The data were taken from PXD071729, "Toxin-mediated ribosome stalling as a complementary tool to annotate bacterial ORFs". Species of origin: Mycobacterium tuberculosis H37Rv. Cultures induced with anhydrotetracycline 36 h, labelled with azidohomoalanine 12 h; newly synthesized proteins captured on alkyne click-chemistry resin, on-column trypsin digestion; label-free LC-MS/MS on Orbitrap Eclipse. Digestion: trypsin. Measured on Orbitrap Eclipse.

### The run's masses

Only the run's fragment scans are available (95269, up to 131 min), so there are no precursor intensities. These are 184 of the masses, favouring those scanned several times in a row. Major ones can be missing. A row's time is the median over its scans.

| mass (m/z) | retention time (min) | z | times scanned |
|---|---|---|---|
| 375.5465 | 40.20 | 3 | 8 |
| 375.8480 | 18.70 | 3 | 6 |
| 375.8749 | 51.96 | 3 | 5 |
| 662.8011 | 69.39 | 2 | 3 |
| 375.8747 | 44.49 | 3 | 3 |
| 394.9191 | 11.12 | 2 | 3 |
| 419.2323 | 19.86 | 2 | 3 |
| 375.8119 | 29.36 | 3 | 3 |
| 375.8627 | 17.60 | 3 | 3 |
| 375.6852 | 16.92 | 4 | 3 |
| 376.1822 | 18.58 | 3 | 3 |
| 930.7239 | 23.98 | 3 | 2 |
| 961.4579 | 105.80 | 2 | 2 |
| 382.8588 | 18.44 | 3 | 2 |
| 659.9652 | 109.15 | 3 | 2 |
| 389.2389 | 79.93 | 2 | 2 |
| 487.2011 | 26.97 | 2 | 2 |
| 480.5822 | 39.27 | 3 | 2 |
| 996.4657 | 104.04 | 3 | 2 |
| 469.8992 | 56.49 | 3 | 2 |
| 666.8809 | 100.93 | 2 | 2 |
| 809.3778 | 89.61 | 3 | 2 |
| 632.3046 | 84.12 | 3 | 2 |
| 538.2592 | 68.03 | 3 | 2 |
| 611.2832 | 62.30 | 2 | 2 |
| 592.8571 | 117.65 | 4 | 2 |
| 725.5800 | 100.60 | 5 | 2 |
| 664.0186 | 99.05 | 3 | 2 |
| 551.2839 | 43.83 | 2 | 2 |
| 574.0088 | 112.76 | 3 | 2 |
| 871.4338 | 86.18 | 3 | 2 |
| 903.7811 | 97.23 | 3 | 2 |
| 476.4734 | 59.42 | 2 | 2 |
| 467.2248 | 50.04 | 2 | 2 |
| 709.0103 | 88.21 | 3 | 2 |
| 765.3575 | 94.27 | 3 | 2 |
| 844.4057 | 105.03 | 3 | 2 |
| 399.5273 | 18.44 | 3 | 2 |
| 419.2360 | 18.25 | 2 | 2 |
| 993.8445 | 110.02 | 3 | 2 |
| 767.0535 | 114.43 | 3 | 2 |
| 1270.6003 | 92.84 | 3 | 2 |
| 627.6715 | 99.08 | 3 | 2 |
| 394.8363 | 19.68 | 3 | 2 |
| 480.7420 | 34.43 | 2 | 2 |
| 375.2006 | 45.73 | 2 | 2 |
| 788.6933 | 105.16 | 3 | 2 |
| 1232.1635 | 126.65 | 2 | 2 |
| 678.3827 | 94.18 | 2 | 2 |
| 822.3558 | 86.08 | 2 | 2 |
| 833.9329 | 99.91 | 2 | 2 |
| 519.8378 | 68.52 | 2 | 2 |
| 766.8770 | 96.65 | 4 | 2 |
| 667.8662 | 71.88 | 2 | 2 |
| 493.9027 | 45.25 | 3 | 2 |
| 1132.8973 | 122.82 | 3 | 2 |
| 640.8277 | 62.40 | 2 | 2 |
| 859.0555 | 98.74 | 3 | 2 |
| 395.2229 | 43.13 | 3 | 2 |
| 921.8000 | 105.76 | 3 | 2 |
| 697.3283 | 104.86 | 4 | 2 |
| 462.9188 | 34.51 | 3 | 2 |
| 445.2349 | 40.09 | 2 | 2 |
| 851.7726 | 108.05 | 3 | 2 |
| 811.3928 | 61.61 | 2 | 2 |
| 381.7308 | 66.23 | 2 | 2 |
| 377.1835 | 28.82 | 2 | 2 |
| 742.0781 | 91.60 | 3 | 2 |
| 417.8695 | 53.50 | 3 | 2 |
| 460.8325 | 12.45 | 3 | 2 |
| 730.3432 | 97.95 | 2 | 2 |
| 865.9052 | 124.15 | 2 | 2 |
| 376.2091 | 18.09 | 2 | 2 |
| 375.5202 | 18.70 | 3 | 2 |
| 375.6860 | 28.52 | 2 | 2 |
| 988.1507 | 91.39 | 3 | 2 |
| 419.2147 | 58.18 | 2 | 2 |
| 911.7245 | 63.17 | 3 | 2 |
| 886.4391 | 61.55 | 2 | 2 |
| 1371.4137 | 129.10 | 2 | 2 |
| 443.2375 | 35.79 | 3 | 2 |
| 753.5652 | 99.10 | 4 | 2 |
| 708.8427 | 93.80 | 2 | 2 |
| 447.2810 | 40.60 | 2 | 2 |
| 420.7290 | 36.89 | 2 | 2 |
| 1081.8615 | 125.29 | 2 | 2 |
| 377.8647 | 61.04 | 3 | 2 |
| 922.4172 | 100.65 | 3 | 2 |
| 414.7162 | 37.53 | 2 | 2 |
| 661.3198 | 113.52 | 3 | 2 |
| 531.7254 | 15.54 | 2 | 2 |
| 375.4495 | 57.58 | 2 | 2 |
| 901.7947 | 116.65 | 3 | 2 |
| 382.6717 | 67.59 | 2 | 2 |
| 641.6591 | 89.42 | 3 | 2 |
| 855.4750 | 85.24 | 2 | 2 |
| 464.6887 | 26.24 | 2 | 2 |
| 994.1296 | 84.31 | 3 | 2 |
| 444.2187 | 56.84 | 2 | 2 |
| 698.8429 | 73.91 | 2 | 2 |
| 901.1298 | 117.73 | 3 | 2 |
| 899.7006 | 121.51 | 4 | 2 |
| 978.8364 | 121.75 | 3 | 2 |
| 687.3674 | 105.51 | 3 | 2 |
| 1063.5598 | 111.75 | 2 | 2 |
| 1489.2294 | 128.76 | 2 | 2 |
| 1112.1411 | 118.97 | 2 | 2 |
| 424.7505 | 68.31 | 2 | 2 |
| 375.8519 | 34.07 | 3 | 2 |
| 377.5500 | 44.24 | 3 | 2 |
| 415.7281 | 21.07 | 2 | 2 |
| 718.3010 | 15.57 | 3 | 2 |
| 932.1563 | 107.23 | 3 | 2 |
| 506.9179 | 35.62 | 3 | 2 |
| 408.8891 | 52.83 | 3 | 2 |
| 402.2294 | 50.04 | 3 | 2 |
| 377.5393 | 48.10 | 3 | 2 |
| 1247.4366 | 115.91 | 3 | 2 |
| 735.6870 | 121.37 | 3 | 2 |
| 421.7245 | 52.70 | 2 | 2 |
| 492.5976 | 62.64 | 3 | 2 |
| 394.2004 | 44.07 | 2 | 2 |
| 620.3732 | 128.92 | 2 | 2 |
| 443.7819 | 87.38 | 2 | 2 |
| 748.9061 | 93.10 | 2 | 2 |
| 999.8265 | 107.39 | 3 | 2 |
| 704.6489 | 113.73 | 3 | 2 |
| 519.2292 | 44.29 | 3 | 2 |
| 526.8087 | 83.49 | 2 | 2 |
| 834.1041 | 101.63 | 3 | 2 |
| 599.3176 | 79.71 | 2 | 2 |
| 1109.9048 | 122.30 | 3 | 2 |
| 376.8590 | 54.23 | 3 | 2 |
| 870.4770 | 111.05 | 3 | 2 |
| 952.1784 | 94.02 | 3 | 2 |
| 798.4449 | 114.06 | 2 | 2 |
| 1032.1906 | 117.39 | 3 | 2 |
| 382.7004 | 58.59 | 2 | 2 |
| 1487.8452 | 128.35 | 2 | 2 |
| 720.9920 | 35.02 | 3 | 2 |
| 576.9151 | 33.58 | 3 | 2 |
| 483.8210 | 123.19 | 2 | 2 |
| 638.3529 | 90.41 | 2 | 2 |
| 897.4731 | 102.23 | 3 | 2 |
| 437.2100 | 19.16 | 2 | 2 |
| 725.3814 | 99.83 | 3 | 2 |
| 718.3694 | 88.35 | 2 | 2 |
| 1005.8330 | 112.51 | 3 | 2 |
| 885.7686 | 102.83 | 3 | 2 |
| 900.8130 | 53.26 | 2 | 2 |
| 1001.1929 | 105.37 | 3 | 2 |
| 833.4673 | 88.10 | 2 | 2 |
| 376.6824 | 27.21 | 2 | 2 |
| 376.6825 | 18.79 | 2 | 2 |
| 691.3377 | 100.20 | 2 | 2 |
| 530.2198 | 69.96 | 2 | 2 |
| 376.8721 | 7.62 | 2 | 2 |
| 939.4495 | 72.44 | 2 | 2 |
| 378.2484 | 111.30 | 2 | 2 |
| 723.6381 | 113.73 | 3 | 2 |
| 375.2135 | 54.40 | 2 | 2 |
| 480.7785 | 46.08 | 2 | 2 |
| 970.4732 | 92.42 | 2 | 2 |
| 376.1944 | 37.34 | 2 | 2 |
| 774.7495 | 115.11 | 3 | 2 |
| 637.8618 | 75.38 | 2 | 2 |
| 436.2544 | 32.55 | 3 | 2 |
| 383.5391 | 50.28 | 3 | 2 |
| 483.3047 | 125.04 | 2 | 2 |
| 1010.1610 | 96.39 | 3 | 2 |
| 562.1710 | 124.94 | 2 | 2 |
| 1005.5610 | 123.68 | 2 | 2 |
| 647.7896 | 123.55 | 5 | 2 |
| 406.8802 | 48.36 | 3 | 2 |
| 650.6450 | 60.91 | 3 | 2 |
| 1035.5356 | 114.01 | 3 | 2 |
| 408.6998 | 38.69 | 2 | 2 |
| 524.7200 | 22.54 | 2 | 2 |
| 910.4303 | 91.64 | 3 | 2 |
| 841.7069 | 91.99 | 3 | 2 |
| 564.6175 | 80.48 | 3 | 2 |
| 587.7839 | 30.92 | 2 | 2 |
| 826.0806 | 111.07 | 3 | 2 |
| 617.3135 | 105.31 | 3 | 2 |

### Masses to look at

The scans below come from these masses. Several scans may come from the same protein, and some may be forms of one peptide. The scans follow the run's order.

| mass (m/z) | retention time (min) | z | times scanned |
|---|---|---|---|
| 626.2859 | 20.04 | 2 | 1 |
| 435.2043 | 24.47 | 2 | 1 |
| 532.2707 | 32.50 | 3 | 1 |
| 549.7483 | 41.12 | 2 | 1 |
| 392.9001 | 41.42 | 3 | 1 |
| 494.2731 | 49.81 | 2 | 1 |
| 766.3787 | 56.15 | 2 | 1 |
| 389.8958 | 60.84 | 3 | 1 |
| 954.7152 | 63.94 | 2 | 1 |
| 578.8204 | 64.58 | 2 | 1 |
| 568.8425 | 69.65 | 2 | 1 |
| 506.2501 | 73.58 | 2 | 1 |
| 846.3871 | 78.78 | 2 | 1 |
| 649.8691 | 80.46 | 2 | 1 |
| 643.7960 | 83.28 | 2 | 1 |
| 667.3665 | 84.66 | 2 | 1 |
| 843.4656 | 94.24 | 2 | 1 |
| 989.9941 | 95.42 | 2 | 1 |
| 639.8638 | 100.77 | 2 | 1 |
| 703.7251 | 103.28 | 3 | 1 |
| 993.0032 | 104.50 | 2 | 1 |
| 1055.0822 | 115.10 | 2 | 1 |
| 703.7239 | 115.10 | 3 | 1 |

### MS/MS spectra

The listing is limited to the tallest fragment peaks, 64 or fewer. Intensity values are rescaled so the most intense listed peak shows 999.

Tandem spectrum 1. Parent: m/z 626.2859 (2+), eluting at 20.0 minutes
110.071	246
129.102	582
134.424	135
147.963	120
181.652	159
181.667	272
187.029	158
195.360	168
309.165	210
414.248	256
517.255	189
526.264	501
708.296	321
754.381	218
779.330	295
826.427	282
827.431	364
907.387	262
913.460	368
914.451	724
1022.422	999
Peak annotations:
526.264: b5-H2O
708.296: y6
779.330: y7
907.387: y8
1022.422: y9
Call: TKDQAGEMSER (prob. 90%)

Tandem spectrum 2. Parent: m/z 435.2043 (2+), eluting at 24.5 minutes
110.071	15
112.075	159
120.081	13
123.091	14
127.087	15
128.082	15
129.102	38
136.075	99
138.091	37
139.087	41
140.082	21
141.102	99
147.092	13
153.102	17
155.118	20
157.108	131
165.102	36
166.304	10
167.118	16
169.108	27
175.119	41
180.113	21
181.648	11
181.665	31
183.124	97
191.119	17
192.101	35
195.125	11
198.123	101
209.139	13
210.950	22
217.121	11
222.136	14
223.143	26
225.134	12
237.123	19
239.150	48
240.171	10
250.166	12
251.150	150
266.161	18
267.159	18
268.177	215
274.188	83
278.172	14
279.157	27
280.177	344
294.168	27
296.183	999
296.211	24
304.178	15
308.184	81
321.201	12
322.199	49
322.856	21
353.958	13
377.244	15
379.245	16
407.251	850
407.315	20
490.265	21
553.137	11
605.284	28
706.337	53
Peak annotations:
136.075: immonium Y
157.108: y1-H2O
175.119: y1
237.123: a2
274.188: y2
490.265: y4
605.284: y5
706.337: y6
Call: YTDTDVR (prob. 90%)

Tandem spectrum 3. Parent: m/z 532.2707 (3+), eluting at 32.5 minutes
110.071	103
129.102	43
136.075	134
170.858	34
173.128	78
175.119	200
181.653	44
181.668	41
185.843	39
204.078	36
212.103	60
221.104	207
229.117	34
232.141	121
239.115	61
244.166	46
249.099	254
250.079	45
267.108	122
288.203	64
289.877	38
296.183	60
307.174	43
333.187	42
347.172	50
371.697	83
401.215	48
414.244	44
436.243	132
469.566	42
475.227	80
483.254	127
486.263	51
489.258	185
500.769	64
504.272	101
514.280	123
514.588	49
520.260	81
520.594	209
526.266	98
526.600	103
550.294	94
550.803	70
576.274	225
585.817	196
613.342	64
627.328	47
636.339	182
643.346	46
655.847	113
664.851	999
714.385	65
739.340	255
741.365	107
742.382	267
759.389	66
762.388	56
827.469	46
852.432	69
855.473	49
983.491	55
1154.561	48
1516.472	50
Peak annotations:
110.071: immonium H
175.119: y1
229.117: internal VE
239.115: a2
249.099: b2-H2O
267.108: b2
401.215: y3
436.243: y7²⁺
489.258: y13³⁺
500.769: y8²⁺
526.266: prec-H2O³⁺
526.600: prec-NH3³⁺
550.294: y9²⁺
585.817: y10²⁺
627.328: y5-NH3
636.339: y11²⁺
655.847: y12-H2O²⁺
664.851: y12²⁺
741.365: y6-NH3
983.491: y8-NH3
Call: EHGTAVEINSRPER (prob. 99%)

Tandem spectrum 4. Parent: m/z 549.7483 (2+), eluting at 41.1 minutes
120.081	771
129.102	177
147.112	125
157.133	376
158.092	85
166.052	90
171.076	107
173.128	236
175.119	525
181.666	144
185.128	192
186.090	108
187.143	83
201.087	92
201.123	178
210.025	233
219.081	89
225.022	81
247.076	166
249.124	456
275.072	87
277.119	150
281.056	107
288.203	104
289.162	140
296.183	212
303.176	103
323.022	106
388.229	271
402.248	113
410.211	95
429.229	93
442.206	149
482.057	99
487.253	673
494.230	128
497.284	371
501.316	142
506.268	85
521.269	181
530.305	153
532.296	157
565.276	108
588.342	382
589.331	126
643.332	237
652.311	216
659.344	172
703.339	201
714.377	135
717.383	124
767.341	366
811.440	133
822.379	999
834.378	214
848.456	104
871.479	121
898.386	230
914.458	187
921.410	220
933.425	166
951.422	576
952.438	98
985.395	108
Peak annotations:
158.092: y1-NH3
173.128: a2
175.119: y1
201.123: b2
494.230: y4
565.276: y5
652.311: y6
703.339: y7-CH4SO
767.341: y7
834.378: y8-CH4SO
898.386: y8
921.410: y9-CH4SO
985.395: y9
Call: LSMDSAAM(+15.99)TR (prob. 99%)

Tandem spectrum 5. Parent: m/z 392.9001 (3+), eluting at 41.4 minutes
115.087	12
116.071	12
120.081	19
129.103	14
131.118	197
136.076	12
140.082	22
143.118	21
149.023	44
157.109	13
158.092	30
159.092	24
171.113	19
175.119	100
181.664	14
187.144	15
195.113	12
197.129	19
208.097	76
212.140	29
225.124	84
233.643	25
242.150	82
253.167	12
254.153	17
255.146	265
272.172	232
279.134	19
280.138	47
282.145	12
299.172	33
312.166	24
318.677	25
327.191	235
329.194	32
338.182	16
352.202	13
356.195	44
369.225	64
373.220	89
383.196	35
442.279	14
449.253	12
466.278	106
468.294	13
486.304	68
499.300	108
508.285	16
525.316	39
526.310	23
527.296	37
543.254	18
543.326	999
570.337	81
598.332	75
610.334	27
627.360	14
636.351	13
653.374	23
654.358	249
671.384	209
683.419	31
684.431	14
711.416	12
Peak annotations:
157.109: y1-H2O
158.092: y1-NH3
175.119: y1
233.643: y4²⁺
253.167: b2-NH3
255.146: y2-NH3
272.172: y2
352.202: y3-NH3
369.225: y3
449.253: y4-NH3
466.278: y4
499.300: a5
527.296: b5
570.337: a6
598.332: b6
683.419: a7
711.416: b7
Call: LRAEGALPPPR (prob. 99%)
Further peaks fit a co-eluting peptide: LQGLTPR, charge 2, m/z 392.74; its peaks: b2 242.150, b3 299.172, y3 373.220, y4 486.304, y5 543.326, y6 671.384

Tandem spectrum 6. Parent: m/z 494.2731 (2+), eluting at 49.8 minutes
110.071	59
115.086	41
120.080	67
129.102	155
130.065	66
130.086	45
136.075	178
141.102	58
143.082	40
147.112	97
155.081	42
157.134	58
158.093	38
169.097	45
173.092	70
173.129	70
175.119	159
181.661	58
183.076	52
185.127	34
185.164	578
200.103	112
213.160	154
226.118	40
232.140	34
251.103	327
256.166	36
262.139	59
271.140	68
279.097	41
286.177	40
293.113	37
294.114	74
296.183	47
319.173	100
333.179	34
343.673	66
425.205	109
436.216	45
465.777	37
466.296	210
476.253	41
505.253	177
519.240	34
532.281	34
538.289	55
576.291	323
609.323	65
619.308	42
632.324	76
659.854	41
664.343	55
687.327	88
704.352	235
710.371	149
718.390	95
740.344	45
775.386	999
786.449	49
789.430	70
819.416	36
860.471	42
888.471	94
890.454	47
Peak annotations:
157.134: internal IA-CO
158.093: y1-NH3
175.119: y1
185.127: internal IA
185.164: a2
200.103: internal AQ
213.160: b2
232.140: y2
271.140: internal AQA
319.173: y3
343.673: y6-H2O²⁺
505.253: y4
576.291: y5
687.327: y6-NH3
704.352: y6
775.386: y7
888.471: y8
Call: VIAQAWSGR (prob. 99%)

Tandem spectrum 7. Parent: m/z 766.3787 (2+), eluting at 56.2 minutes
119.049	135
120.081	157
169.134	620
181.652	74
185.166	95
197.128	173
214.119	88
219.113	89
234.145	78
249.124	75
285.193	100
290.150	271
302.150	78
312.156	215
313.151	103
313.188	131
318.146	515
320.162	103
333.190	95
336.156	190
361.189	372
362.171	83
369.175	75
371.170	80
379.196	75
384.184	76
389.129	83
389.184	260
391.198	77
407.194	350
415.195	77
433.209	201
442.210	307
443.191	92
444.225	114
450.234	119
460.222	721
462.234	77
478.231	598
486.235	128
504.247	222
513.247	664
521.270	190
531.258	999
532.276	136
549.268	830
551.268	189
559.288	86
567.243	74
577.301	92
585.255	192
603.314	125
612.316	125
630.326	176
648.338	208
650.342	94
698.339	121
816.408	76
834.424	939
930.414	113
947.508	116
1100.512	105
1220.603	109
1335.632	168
Peak annotations:
169.134: a2
197.128: b2
234.145: y2
312.156: b3
369.175: b4
389.129: internal DGSE
551.268: y5
567.243: b6-H2O
585.255: b6
650.342: y6
698.339: b7
816.408: y8-H2O
834.424: y8
947.508: y9
1220.603: y12
1335.632: y13
Call: PVDGSEIPSVSTESK (prob. 99%)

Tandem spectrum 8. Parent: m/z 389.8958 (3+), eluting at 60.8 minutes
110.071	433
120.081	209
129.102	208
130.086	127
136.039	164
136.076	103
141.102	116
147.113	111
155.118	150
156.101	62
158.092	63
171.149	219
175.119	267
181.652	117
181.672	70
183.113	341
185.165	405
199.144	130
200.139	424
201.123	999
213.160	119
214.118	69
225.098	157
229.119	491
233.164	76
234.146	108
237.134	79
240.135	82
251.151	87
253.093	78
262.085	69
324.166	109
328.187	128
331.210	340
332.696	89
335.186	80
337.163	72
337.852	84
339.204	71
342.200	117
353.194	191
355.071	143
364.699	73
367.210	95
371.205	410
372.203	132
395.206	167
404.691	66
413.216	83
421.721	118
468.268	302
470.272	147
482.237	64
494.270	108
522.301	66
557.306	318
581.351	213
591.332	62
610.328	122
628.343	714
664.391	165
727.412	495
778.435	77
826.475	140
Peak annotations:
110.071: immonium H
129.102: y1-H2O
130.086: y1-NH3
147.113: y1
171.149: internal VV-CO
185.165: internal IV-CO
199.144: internal VV
201.123: a2
213.160: internal IV
225.098: internal HS
229.119: b2
234.146: y2
237.134: internal VH
324.166: internal SVH
328.187: internal DIV
342.200: b3
353.194: y3-H2O
371.205: y3
395.206: internal ASVH
470.272: y4
557.306: y5
610.328: y6-H2O
628.343: y6
727.412: y7
826.475: y8
Call: LDIVVASVHSK (prob. 99%)

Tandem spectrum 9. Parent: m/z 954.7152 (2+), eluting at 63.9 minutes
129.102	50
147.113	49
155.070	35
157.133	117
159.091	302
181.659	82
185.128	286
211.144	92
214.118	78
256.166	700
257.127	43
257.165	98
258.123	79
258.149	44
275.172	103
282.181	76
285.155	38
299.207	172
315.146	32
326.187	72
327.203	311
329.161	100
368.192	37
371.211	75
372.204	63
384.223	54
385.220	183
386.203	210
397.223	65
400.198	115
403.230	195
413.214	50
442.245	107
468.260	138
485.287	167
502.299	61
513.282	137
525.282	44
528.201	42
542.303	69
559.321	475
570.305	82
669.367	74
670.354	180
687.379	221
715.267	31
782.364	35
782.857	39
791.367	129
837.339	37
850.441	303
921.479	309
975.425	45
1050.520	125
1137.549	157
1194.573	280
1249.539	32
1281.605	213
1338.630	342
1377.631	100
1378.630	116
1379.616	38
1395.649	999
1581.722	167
Peak annotations: nothing assigned
Call: no peptide assigned
Some peaks fit a peptide that may have been co-isolated: LAAAWGGSGSEAYQGVQQK, charge 2, m/z 954.47; its peaks: y1 147.113, b2 185.128, b3 256.166, y2 275.172, b4 327.203, y3 403.230, y4 502.299, b5 513.282, y5 559.321, b6 570.305, y6 687.379, y7 850.441, y8 921.479, y9 1050.520, y10 1137.549, y11 1194.573, y12 1281.605, y13 1338.630, y14 1395.649, y15 1581.722

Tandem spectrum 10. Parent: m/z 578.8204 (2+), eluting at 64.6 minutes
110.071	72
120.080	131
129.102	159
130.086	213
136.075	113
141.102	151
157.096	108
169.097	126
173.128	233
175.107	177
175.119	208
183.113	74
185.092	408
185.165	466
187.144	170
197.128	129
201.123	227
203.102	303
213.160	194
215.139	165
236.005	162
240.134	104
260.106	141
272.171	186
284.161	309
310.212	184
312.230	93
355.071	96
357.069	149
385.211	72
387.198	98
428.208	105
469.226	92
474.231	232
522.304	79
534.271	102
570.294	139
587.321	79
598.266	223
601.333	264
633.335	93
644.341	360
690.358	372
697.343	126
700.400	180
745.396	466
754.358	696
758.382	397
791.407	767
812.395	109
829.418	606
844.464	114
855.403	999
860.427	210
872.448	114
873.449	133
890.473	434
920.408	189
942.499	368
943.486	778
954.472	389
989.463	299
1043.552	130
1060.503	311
Peak annotations:
175.119: y1
187.144: a2
197.128: b2-H2O
215.139: b2
310.212: b3-H2O
387.198: y3
474.231: y4
570.294: y5-NH3
587.321: y5
644.341: y6
758.382: y7
812.395: y8-NH3
829.418: y8
942.499: y9
1043.552: y10
Call: LTIANGLSPDR (prob. 99%)

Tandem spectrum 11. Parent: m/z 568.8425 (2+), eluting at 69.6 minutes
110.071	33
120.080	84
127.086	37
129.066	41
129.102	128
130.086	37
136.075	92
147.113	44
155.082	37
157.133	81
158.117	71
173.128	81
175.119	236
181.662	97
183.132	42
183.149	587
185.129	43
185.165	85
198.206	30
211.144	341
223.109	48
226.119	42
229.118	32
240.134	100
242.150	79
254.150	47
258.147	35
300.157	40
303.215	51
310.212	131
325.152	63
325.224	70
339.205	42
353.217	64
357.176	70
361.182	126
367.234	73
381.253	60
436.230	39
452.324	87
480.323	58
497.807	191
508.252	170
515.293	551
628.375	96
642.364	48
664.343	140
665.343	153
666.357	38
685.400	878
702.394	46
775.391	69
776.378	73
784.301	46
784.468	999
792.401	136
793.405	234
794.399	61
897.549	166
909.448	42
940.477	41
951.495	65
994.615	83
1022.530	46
Peak annotations:
175.119: y1
183.149: internal PI-CO
211.144: internal PI
240.134: b3
310.212: internal PIV
325.224: a4
353.217: b4
367.234: internal PIVG
497.807: y10²⁺
515.293: y5
628.375: y6
685.400: y7
784.468: y8
897.549: y9
994.615: y10
Call: AAPIVGLPAATR (prob. 99%)

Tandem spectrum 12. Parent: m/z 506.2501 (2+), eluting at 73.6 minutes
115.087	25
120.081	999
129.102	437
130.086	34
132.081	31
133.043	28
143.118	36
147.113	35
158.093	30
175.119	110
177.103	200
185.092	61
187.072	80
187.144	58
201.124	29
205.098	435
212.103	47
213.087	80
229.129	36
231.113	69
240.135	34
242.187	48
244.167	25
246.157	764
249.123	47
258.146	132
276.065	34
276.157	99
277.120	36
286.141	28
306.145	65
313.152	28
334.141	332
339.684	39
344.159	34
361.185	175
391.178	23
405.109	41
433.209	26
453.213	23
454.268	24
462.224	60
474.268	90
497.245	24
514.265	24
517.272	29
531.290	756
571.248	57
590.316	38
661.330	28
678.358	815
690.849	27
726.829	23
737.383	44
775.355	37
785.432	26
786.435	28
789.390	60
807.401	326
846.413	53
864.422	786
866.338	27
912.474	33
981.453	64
Peak annotations:
120.081: immonium F
158.093: y1-NH3
175.119: y1
177.103: a2
187.072: internal GE
205.098: b2
229.129: y2-NH3
246.157: y2
249.123: internal EF-CO
277.120: internal EF
286.141: internal GLD
306.145: a3
334.141: b3
339.684: y6²⁺
344.159: y3-NH3
361.185: y3
433.209: internal FGLD
474.268: y4
497.245: prec-H2O²⁺
514.265: y5-NH3
531.290: y5
661.330: y6-NH3
678.358: y6
789.390: y7-H2O
807.401: y7
846.413: y8-H2O
864.422: y8
Call: FGEFGLDAR (prob. 99%)

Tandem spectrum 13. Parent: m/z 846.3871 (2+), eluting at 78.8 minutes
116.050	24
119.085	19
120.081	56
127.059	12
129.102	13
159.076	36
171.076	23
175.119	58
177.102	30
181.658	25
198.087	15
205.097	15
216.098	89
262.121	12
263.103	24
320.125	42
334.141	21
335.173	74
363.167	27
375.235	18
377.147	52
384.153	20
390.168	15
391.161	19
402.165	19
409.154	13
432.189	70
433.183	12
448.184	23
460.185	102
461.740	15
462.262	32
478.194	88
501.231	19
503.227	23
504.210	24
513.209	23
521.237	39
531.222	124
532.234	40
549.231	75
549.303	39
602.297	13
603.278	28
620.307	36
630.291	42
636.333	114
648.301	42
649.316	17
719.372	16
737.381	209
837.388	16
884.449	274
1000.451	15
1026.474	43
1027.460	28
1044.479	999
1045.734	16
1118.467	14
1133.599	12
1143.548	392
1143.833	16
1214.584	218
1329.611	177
Peak annotations:
120.081: immonium F
159.076: b2
175.119: y1
177.102: internal GF-CO
198.087: b3-H2O
205.097: internal GF
216.098: b3
262.121: internal GGF
263.103: internal FD
320.125: internal GFD
334.141: internal FDA
335.173: a4
363.167: b4
375.235: y3
377.147: internal GGFD
391.161: internal GFDA
409.154: internal C(+57.02)FT
460.185: b5-H2O
478.194: b5
521.237: a6
531.222: b6-H2O
549.231: b6
549.303: y5
620.307: a7
630.291: b7-H2O
636.333: y6
648.301: b7
719.372: y7-H2O
737.381: y7
837.388: prec-H2O²⁺
884.449: y8
1026.474: y9-H2O
1027.460: y9-NH3
1044.479: y9
1143.548: y10
1214.584: y11
1329.611: y12
Call: TGGFDAVC(+57.02)FTSSSTVR (prob. 99%)

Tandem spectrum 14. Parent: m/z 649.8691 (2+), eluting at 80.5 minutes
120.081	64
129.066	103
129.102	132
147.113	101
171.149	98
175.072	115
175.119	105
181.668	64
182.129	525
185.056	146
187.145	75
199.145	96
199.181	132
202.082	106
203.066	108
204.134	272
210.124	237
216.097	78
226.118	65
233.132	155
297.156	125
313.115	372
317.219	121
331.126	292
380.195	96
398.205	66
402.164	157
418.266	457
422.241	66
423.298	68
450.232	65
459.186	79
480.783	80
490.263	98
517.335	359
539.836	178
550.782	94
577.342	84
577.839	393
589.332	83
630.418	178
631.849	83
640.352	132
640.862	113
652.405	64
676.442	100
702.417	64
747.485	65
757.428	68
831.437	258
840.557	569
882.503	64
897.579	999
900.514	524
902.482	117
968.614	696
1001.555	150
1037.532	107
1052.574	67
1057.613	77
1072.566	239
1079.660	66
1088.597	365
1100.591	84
Peak annotations:
129.066: internal AG
129.102: y1-H2O
147.113: y1
175.072: a2
185.056: b2-H2O
203.066: b2
204.134: y2
216.097: internal SQ
226.118: internal AGP
313.115: b3-H2O
317.219: y3
331.126: b3
402.164: b4
418.266: y4
423.298: internal PLIV
459.186: b5
517.335: y5
539.836: y11-H2O²⁺
630.418: y6
640.862: prec-H2O²⁺
840.557: y8
897.579: y9
968.614: y10
Call: DSQAGPLIVTIGK (prob. 99%)

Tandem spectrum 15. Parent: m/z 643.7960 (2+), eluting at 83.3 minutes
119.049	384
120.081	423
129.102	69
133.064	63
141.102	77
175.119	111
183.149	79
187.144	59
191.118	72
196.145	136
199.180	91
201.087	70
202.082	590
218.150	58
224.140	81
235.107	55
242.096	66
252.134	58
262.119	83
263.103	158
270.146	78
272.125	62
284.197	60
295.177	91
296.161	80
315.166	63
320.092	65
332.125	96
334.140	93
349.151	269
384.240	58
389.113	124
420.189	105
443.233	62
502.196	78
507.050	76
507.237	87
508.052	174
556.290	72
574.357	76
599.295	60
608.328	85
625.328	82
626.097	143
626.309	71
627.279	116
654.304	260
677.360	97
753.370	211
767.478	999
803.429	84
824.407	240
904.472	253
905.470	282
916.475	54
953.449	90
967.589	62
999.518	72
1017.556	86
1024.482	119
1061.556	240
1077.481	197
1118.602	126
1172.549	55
Peak annotations:
120.081: immonium F
175.119: y1
235.107: a2
263.103: b2
272.125: internal AEA
334.140: b3
507.237: y4
654.304: y5
753.370: y6
824.407: y7
953.449: y8
1024.482: y9
Call: FDAEAVFTAC(+57.02)R (prob. 99%)

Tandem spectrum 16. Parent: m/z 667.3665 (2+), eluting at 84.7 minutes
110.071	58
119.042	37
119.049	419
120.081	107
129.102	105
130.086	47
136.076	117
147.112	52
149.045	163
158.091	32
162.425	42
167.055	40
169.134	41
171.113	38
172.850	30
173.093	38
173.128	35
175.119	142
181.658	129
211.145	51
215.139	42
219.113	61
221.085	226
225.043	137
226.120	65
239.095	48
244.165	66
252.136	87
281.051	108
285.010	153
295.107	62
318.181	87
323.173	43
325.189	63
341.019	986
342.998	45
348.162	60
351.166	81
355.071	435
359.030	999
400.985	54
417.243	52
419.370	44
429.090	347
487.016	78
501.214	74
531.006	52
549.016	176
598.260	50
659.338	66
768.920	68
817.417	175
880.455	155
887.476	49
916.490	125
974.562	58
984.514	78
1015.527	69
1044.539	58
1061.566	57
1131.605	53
Peak annotations: nothing assigned
Call: not identified

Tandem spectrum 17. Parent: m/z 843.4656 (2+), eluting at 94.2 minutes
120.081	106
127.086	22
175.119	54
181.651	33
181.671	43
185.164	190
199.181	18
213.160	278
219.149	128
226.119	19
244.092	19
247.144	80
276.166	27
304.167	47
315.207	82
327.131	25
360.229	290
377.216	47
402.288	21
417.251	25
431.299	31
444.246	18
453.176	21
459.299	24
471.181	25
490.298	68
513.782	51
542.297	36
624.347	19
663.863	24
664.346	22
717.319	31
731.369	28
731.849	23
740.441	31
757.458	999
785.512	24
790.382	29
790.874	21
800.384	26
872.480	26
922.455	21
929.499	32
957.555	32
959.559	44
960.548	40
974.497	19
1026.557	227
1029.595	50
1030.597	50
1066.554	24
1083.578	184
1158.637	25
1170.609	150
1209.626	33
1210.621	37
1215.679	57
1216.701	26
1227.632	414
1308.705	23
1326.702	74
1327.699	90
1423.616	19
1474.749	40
Peak annotations:
120.081: immonium F
175.119: y1
185.164: a2
213.160: b2
219.149: internal VF-CO
247.144: internal VF
276.166: y2
304.167: internal FVG
327.131: internal GPGD
360.229: b3
377.216: y3
431.299: a4
459.299: b4
490.298: y4
513.782: y10²⁺
542.297: y11²⁺
757.458: y7
872.480: y8
929.499: y9
1026.557: y10
1066.554: y11-NH3
1083.578: y11
1170.609: y12
1209.626: y13-H2O
1210.621: y13-H2O M+1
1227.632: y13
1326.702: y14
1327.699: y14 M+1
Call: IVFVGSGPGDPGLLTTR (prob. 99%)

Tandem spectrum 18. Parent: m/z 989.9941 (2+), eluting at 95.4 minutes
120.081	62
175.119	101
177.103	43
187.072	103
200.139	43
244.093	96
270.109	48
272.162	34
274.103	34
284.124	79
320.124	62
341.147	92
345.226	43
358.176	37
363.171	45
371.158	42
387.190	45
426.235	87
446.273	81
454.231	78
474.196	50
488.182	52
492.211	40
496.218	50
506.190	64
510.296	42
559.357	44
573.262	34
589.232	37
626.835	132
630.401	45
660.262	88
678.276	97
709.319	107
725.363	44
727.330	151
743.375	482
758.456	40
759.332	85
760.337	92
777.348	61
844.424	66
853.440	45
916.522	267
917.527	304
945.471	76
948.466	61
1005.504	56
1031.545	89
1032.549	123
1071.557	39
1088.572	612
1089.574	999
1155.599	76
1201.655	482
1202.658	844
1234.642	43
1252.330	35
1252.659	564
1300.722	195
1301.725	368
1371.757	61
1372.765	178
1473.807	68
Peak annotations:
187.072: b2
274.103: b3
284.124: internal PGE
341.147: internal PGEG
371.158: b4
454.231: internal PGEGL
496.218: internal PPWD
510.296: internal PPITT
626.835: y11²⁺
709.319: b8-H2O
725.363: y6-H2O
727.330: b8
743.375: y6
844.424: y7
853.440: y16²⁺
945.471: y8
1155.599: y10
1234.642: y11-H2O
1252.659: y11
Call: GESPGEGLPPITTPPWDTK (prob. 90%)
Further peaks fit a co-eluting peptide: GEGFDTAVIGDGTQALTAVR, charge 2, m/z 989.50; its peaks: y1 175.119, b3 244.093, y3 345.226, y4 446.273, b5 506.190, y5 559.357, b7 678.276, y7 758.456, b8 777.348, y9 916.522, y10 1031.545, y11 1088.572, y12 1201.655, y13 1300.722, y14 1371.757

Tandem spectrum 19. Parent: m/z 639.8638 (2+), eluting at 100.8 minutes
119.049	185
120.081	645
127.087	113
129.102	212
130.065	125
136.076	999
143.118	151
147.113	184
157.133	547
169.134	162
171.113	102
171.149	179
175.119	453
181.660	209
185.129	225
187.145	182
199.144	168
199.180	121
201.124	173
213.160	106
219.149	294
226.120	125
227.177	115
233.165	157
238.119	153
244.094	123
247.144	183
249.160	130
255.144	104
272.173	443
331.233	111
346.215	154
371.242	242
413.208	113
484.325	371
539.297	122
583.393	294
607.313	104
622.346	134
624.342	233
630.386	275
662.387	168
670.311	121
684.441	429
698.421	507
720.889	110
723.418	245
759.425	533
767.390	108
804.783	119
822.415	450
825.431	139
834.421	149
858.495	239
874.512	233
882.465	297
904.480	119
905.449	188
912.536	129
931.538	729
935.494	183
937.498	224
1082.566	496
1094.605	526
Peak annotations:
136.076: immonium Y
157.133: a2
175.119: y1
185.129: b2
255.144: y2-NH3
272.173: y2
371.242: y3
484.325: y4
583.393: y5
684.441: y6
874.512: y7
931.538: y8
1094.605: y9
Call: ALYGW(+3.99)TVLVPR (prob. 90%)

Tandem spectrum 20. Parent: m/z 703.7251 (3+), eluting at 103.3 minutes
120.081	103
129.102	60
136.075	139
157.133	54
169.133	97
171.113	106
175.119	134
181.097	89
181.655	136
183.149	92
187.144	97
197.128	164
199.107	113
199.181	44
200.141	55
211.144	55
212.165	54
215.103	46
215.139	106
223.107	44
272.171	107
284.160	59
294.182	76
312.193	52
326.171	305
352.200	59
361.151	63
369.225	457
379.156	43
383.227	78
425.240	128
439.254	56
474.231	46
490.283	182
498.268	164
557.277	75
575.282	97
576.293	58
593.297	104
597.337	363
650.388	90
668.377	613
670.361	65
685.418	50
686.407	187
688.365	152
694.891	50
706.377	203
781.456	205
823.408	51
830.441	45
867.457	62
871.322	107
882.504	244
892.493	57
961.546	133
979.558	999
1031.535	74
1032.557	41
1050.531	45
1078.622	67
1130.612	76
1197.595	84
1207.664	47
Peak annotations:
136.075: immonium Y
171.113: internal AV
175.119: y1
181.097: internal PT-H2O
183.149: internal LP-CO
187.144: a2
197.128: b2-H2O
199.107: internal PT
211.144: internal LP
215.139: b2
272.171: y2
284.160: b3-H2O
294.182: internal PTI-H2O
312.193: internal PTI
326.171: y6-NH3²⁺
352.200: y3-NH3
369.225: y3
383.227: internal PTIA
425.240: internal PVEV
439.254: internal LPVE
490.283: y9²⁺
498.268: y4
575.282: b6-H2O
593.297: b6
597.337: y5
668.377: y6
688.365: b7-H2O
706.377: b7
781.456: y7
882.504: y8
961.546: y9-H2O
979.558: y9
1031.535: b10
1078.622: y10
1130.612: b11
1207.664: y11
Call: LTSYGALPVEVPTIAVEPPR (prob. 99%)

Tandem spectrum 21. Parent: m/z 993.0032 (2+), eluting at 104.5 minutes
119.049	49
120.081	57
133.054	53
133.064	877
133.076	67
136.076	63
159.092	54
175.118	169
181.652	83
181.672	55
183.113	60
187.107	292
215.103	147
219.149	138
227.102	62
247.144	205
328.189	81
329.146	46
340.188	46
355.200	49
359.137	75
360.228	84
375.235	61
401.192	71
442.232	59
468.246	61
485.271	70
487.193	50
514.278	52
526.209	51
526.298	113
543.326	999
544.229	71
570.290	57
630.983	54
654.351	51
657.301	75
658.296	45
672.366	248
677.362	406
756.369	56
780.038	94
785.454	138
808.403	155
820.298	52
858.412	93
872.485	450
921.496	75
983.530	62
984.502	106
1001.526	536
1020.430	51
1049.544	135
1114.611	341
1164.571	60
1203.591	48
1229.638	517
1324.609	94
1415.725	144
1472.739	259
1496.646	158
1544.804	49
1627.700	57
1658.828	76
Peak annotations:
159.092: immonium W
175.118: y1
187.107: a2
215.103: b2
227.102: internal EP
328.189: b3
340.188: internal LEP
359.137: internal GWD
375.235: y3
442.232: b5
526.298: y5-NH3
543.326: y5
570.290: b7
672.366: y6
756.369: b8
785.454: y7
872.485: y8
1001.526: y9
1114.611: y10
1229.638: y11
1415.725: y12
1472.739: y13
Call: DVLGGAGWDIESLEPATVR (prob. 99%)
Further peaks fit a co-eluting peptide: VFIMGDC(+57.02)DQLMPEYLR, charge 2, m/z 993.96; its peaks: b2 247.144, b3 360.228, y5 677.362, y6 808.403, y8 1049.544, y9 1164.571, y10 1324.609, y12 1496.646, y13 1627.700

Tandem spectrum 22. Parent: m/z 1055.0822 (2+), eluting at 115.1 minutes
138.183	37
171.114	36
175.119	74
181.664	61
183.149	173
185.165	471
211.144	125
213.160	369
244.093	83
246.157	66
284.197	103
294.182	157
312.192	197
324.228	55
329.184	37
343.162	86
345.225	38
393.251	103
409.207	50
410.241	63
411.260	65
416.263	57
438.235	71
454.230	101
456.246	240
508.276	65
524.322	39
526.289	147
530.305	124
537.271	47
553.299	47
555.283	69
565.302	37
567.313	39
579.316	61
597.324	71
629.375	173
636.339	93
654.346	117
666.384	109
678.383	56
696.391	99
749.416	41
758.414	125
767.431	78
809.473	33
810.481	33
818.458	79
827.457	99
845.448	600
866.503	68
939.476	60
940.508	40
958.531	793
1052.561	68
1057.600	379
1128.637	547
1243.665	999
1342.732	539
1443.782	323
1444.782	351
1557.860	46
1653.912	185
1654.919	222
Peak annotations:
171.114: internal VA
175.119: y1
183.149: internal PL-CO
185.165: a2
211.144: internal PL
213.160: b2
244.093: internal AGD
246.157: y2
284.197: b3
294.182: internal PLT-H2O
312.192: internal PLT
343.162: internal EVN
345.225: y3
411.260: internal PLTV
416.263: y4
438.235: b5-H2O
456.246: b5
526.289: internal PLTVD
530.305: y5
553.299: b6
597.324: internal PLTVDA
629.375: y6
666.384: b7
749.416: b8-H2O
758.414: y7
767.431: b8
818.458: y16-H2O²⁺
827.457: y16²⁺
845.448: y8
866.503: b9
958.531: y9
1052.561: b11
1057.600: y10
1128.637: y11
1243.665: y12
1342.732: y13
1443.782: y14
1444.782: y14 M+1
1653.912: y16
1654.919: y16 M+1
Call: LVAGDPLTVDAVISEVNAVAR (prob. 99%)

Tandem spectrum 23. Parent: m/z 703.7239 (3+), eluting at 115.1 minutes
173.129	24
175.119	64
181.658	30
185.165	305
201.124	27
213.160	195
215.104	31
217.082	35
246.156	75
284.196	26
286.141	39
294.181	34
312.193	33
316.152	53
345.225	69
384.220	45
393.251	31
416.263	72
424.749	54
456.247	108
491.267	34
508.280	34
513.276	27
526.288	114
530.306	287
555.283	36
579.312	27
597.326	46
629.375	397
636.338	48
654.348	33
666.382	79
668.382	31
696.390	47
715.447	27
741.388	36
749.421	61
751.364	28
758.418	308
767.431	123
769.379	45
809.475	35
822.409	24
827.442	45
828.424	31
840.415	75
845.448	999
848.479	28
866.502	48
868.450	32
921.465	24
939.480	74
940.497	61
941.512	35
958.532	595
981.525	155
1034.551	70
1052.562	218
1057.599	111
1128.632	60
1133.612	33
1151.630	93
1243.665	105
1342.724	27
Same neutral mass as scan 22, in a different charge state and at about the same time. Shared peaks include scan 22's y6, y7, y8, y9, y10, y11, y12 and y13.
Peak annotations:
173.129: internal TV-CO
175.119: y1
185.165: a2
201.124: internal TV
213.160: b2
215.104: internal VD
217.082: internal SE
246.156: y2
284.196: b3
286.141: internal VDA
294.181: internal PLT-H2O
312.193: internal PLT
316.152: internal TVD
345.225: y3
416.263: y4
456.247: b5
513.276: y5-NH3
526.288: internal PLTVD
530.306: y5
597.326: internal PLTVDA
629.375: y6
666.382: b7
741.388: y7-NH3
749.421: b8-H2O
758.418: y7
767.431: b8
827.442: y8-H2O
828.424: y8-NH3
845.448: y8
866.502: b9
940.497: y19-NH3²⁺
941.512: y9-NH3
958.532: y9
981.525: b10
1034.551: b11-H2O
1052.562: b11
1057.599: y10
1128.632: y11
1133.612: b12-H2O
1151.630: b12
1243.665: y12
1342.724: y13
Call: LVAGDPLTVDAVISEVNAVAR (prob. 99%)

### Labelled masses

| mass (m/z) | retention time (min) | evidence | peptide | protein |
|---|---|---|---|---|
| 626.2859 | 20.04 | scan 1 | TKDQAGEMSER | hemD |
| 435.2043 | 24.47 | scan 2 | YTDTDVR | tagA |
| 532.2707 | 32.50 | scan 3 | EHGTAVEINSRPER | Polymerase/histidinol phosphatase N-terminal domain-containing protein (P96221) |
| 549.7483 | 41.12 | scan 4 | LSMDSAAM(+15.99)TR | Polymerase/histidinol phosphatase N-terminal domain-containing protein (P96221) |
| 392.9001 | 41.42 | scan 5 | LRAEGALPPPR | hemD |
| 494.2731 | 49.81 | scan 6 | VIAQAWSGR | Polymerase/histidinol phosphatase N-terminal domain-containing protein (P96221) |
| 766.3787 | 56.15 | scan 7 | PVDGSEIPSVSTESK | tagA |
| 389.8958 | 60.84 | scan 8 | LDIVVASVHSK | Polymerase/histidinol phosphatase N-terminal domain-containing protein (P96221) |
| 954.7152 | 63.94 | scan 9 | unassigned | - |
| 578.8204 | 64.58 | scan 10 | LTIANGLSPDR | Polymerase/histidinol phosphatase N-terminal domain-containing protein (P96221) |
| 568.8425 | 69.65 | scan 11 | AAPIVGLPAATR | pabB |
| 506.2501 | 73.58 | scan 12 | FGEFGLDAR | hemD |
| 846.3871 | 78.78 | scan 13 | TGGFDAVC(+57.02)FTSSSTVR | hemD |
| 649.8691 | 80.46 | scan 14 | DSQAGPLIVTIGK | hemD |
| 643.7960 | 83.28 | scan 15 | FDAEAVFTAC(+57.02)R | Polymerase/histidinol phosphatase N-terminal domain-containing protein (P96221) |
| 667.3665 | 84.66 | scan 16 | unassigned | - |
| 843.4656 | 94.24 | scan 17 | IVFVGSGPGDPGLLTTR | hemD |
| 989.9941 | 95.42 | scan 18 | GESPGEGLPPITTPPWDTK | Transferase (P71805) |
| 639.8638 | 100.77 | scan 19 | ALYGW(+3.99)TVLVPR | hemD |
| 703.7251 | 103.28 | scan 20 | LTSYGALPVEVPTIAVEPPR | hemD |
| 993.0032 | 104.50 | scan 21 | DVLGGAGWDIESLEPATVR | Transferase (P71805) |
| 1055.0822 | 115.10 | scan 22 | LVAGDPLTVDAVISEVNAVAR | hemD |
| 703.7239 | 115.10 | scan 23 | LVAGDPLTVDAVISEVNAVAR | hemD |

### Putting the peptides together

- Scans 1, 5, 12, 13, 14, 17, 19, 20, 22 and 23: 9 peptides of Probable uroporphyrin-III C-methyltransferase HemD (Uroporphyrinogen III methylase) (Urogen III methylase) (SUMT) (Urogen III methylase) (UROM) (hemD, Q6MX34). These scans cover residues 12-28, 125-145, 265-277, 292-333, 368-376, 478-493 and 549-559 of its 565 residues.
- Scans 2 and 7: 2 peptides of Probable DNA-3-methyladenine glycosylase I TagA (Tag I) (3-methyladenine-DNA glycosylase I, constitutive) (DNA-3-methyladenine glycosidase I) (tagA, O05311). These scans cover residues 81-87 and 136-150 of its 204 residues.
- Scans 3, 4, 6, 8, 10 and 15: 6 peptides of Polymerase/histidinol phosphatase N-terminal domain-containing protein (Rv3856c, P96221). These scans cover residues 64-72, 137-147, 191-211 and 245-269 of its 335 residues.
- Scans 18 and 21: 2 peptides of Transferase (Rv1377c, P71805). These scans cover residues 12-30 and 172-190 of its 212 residues.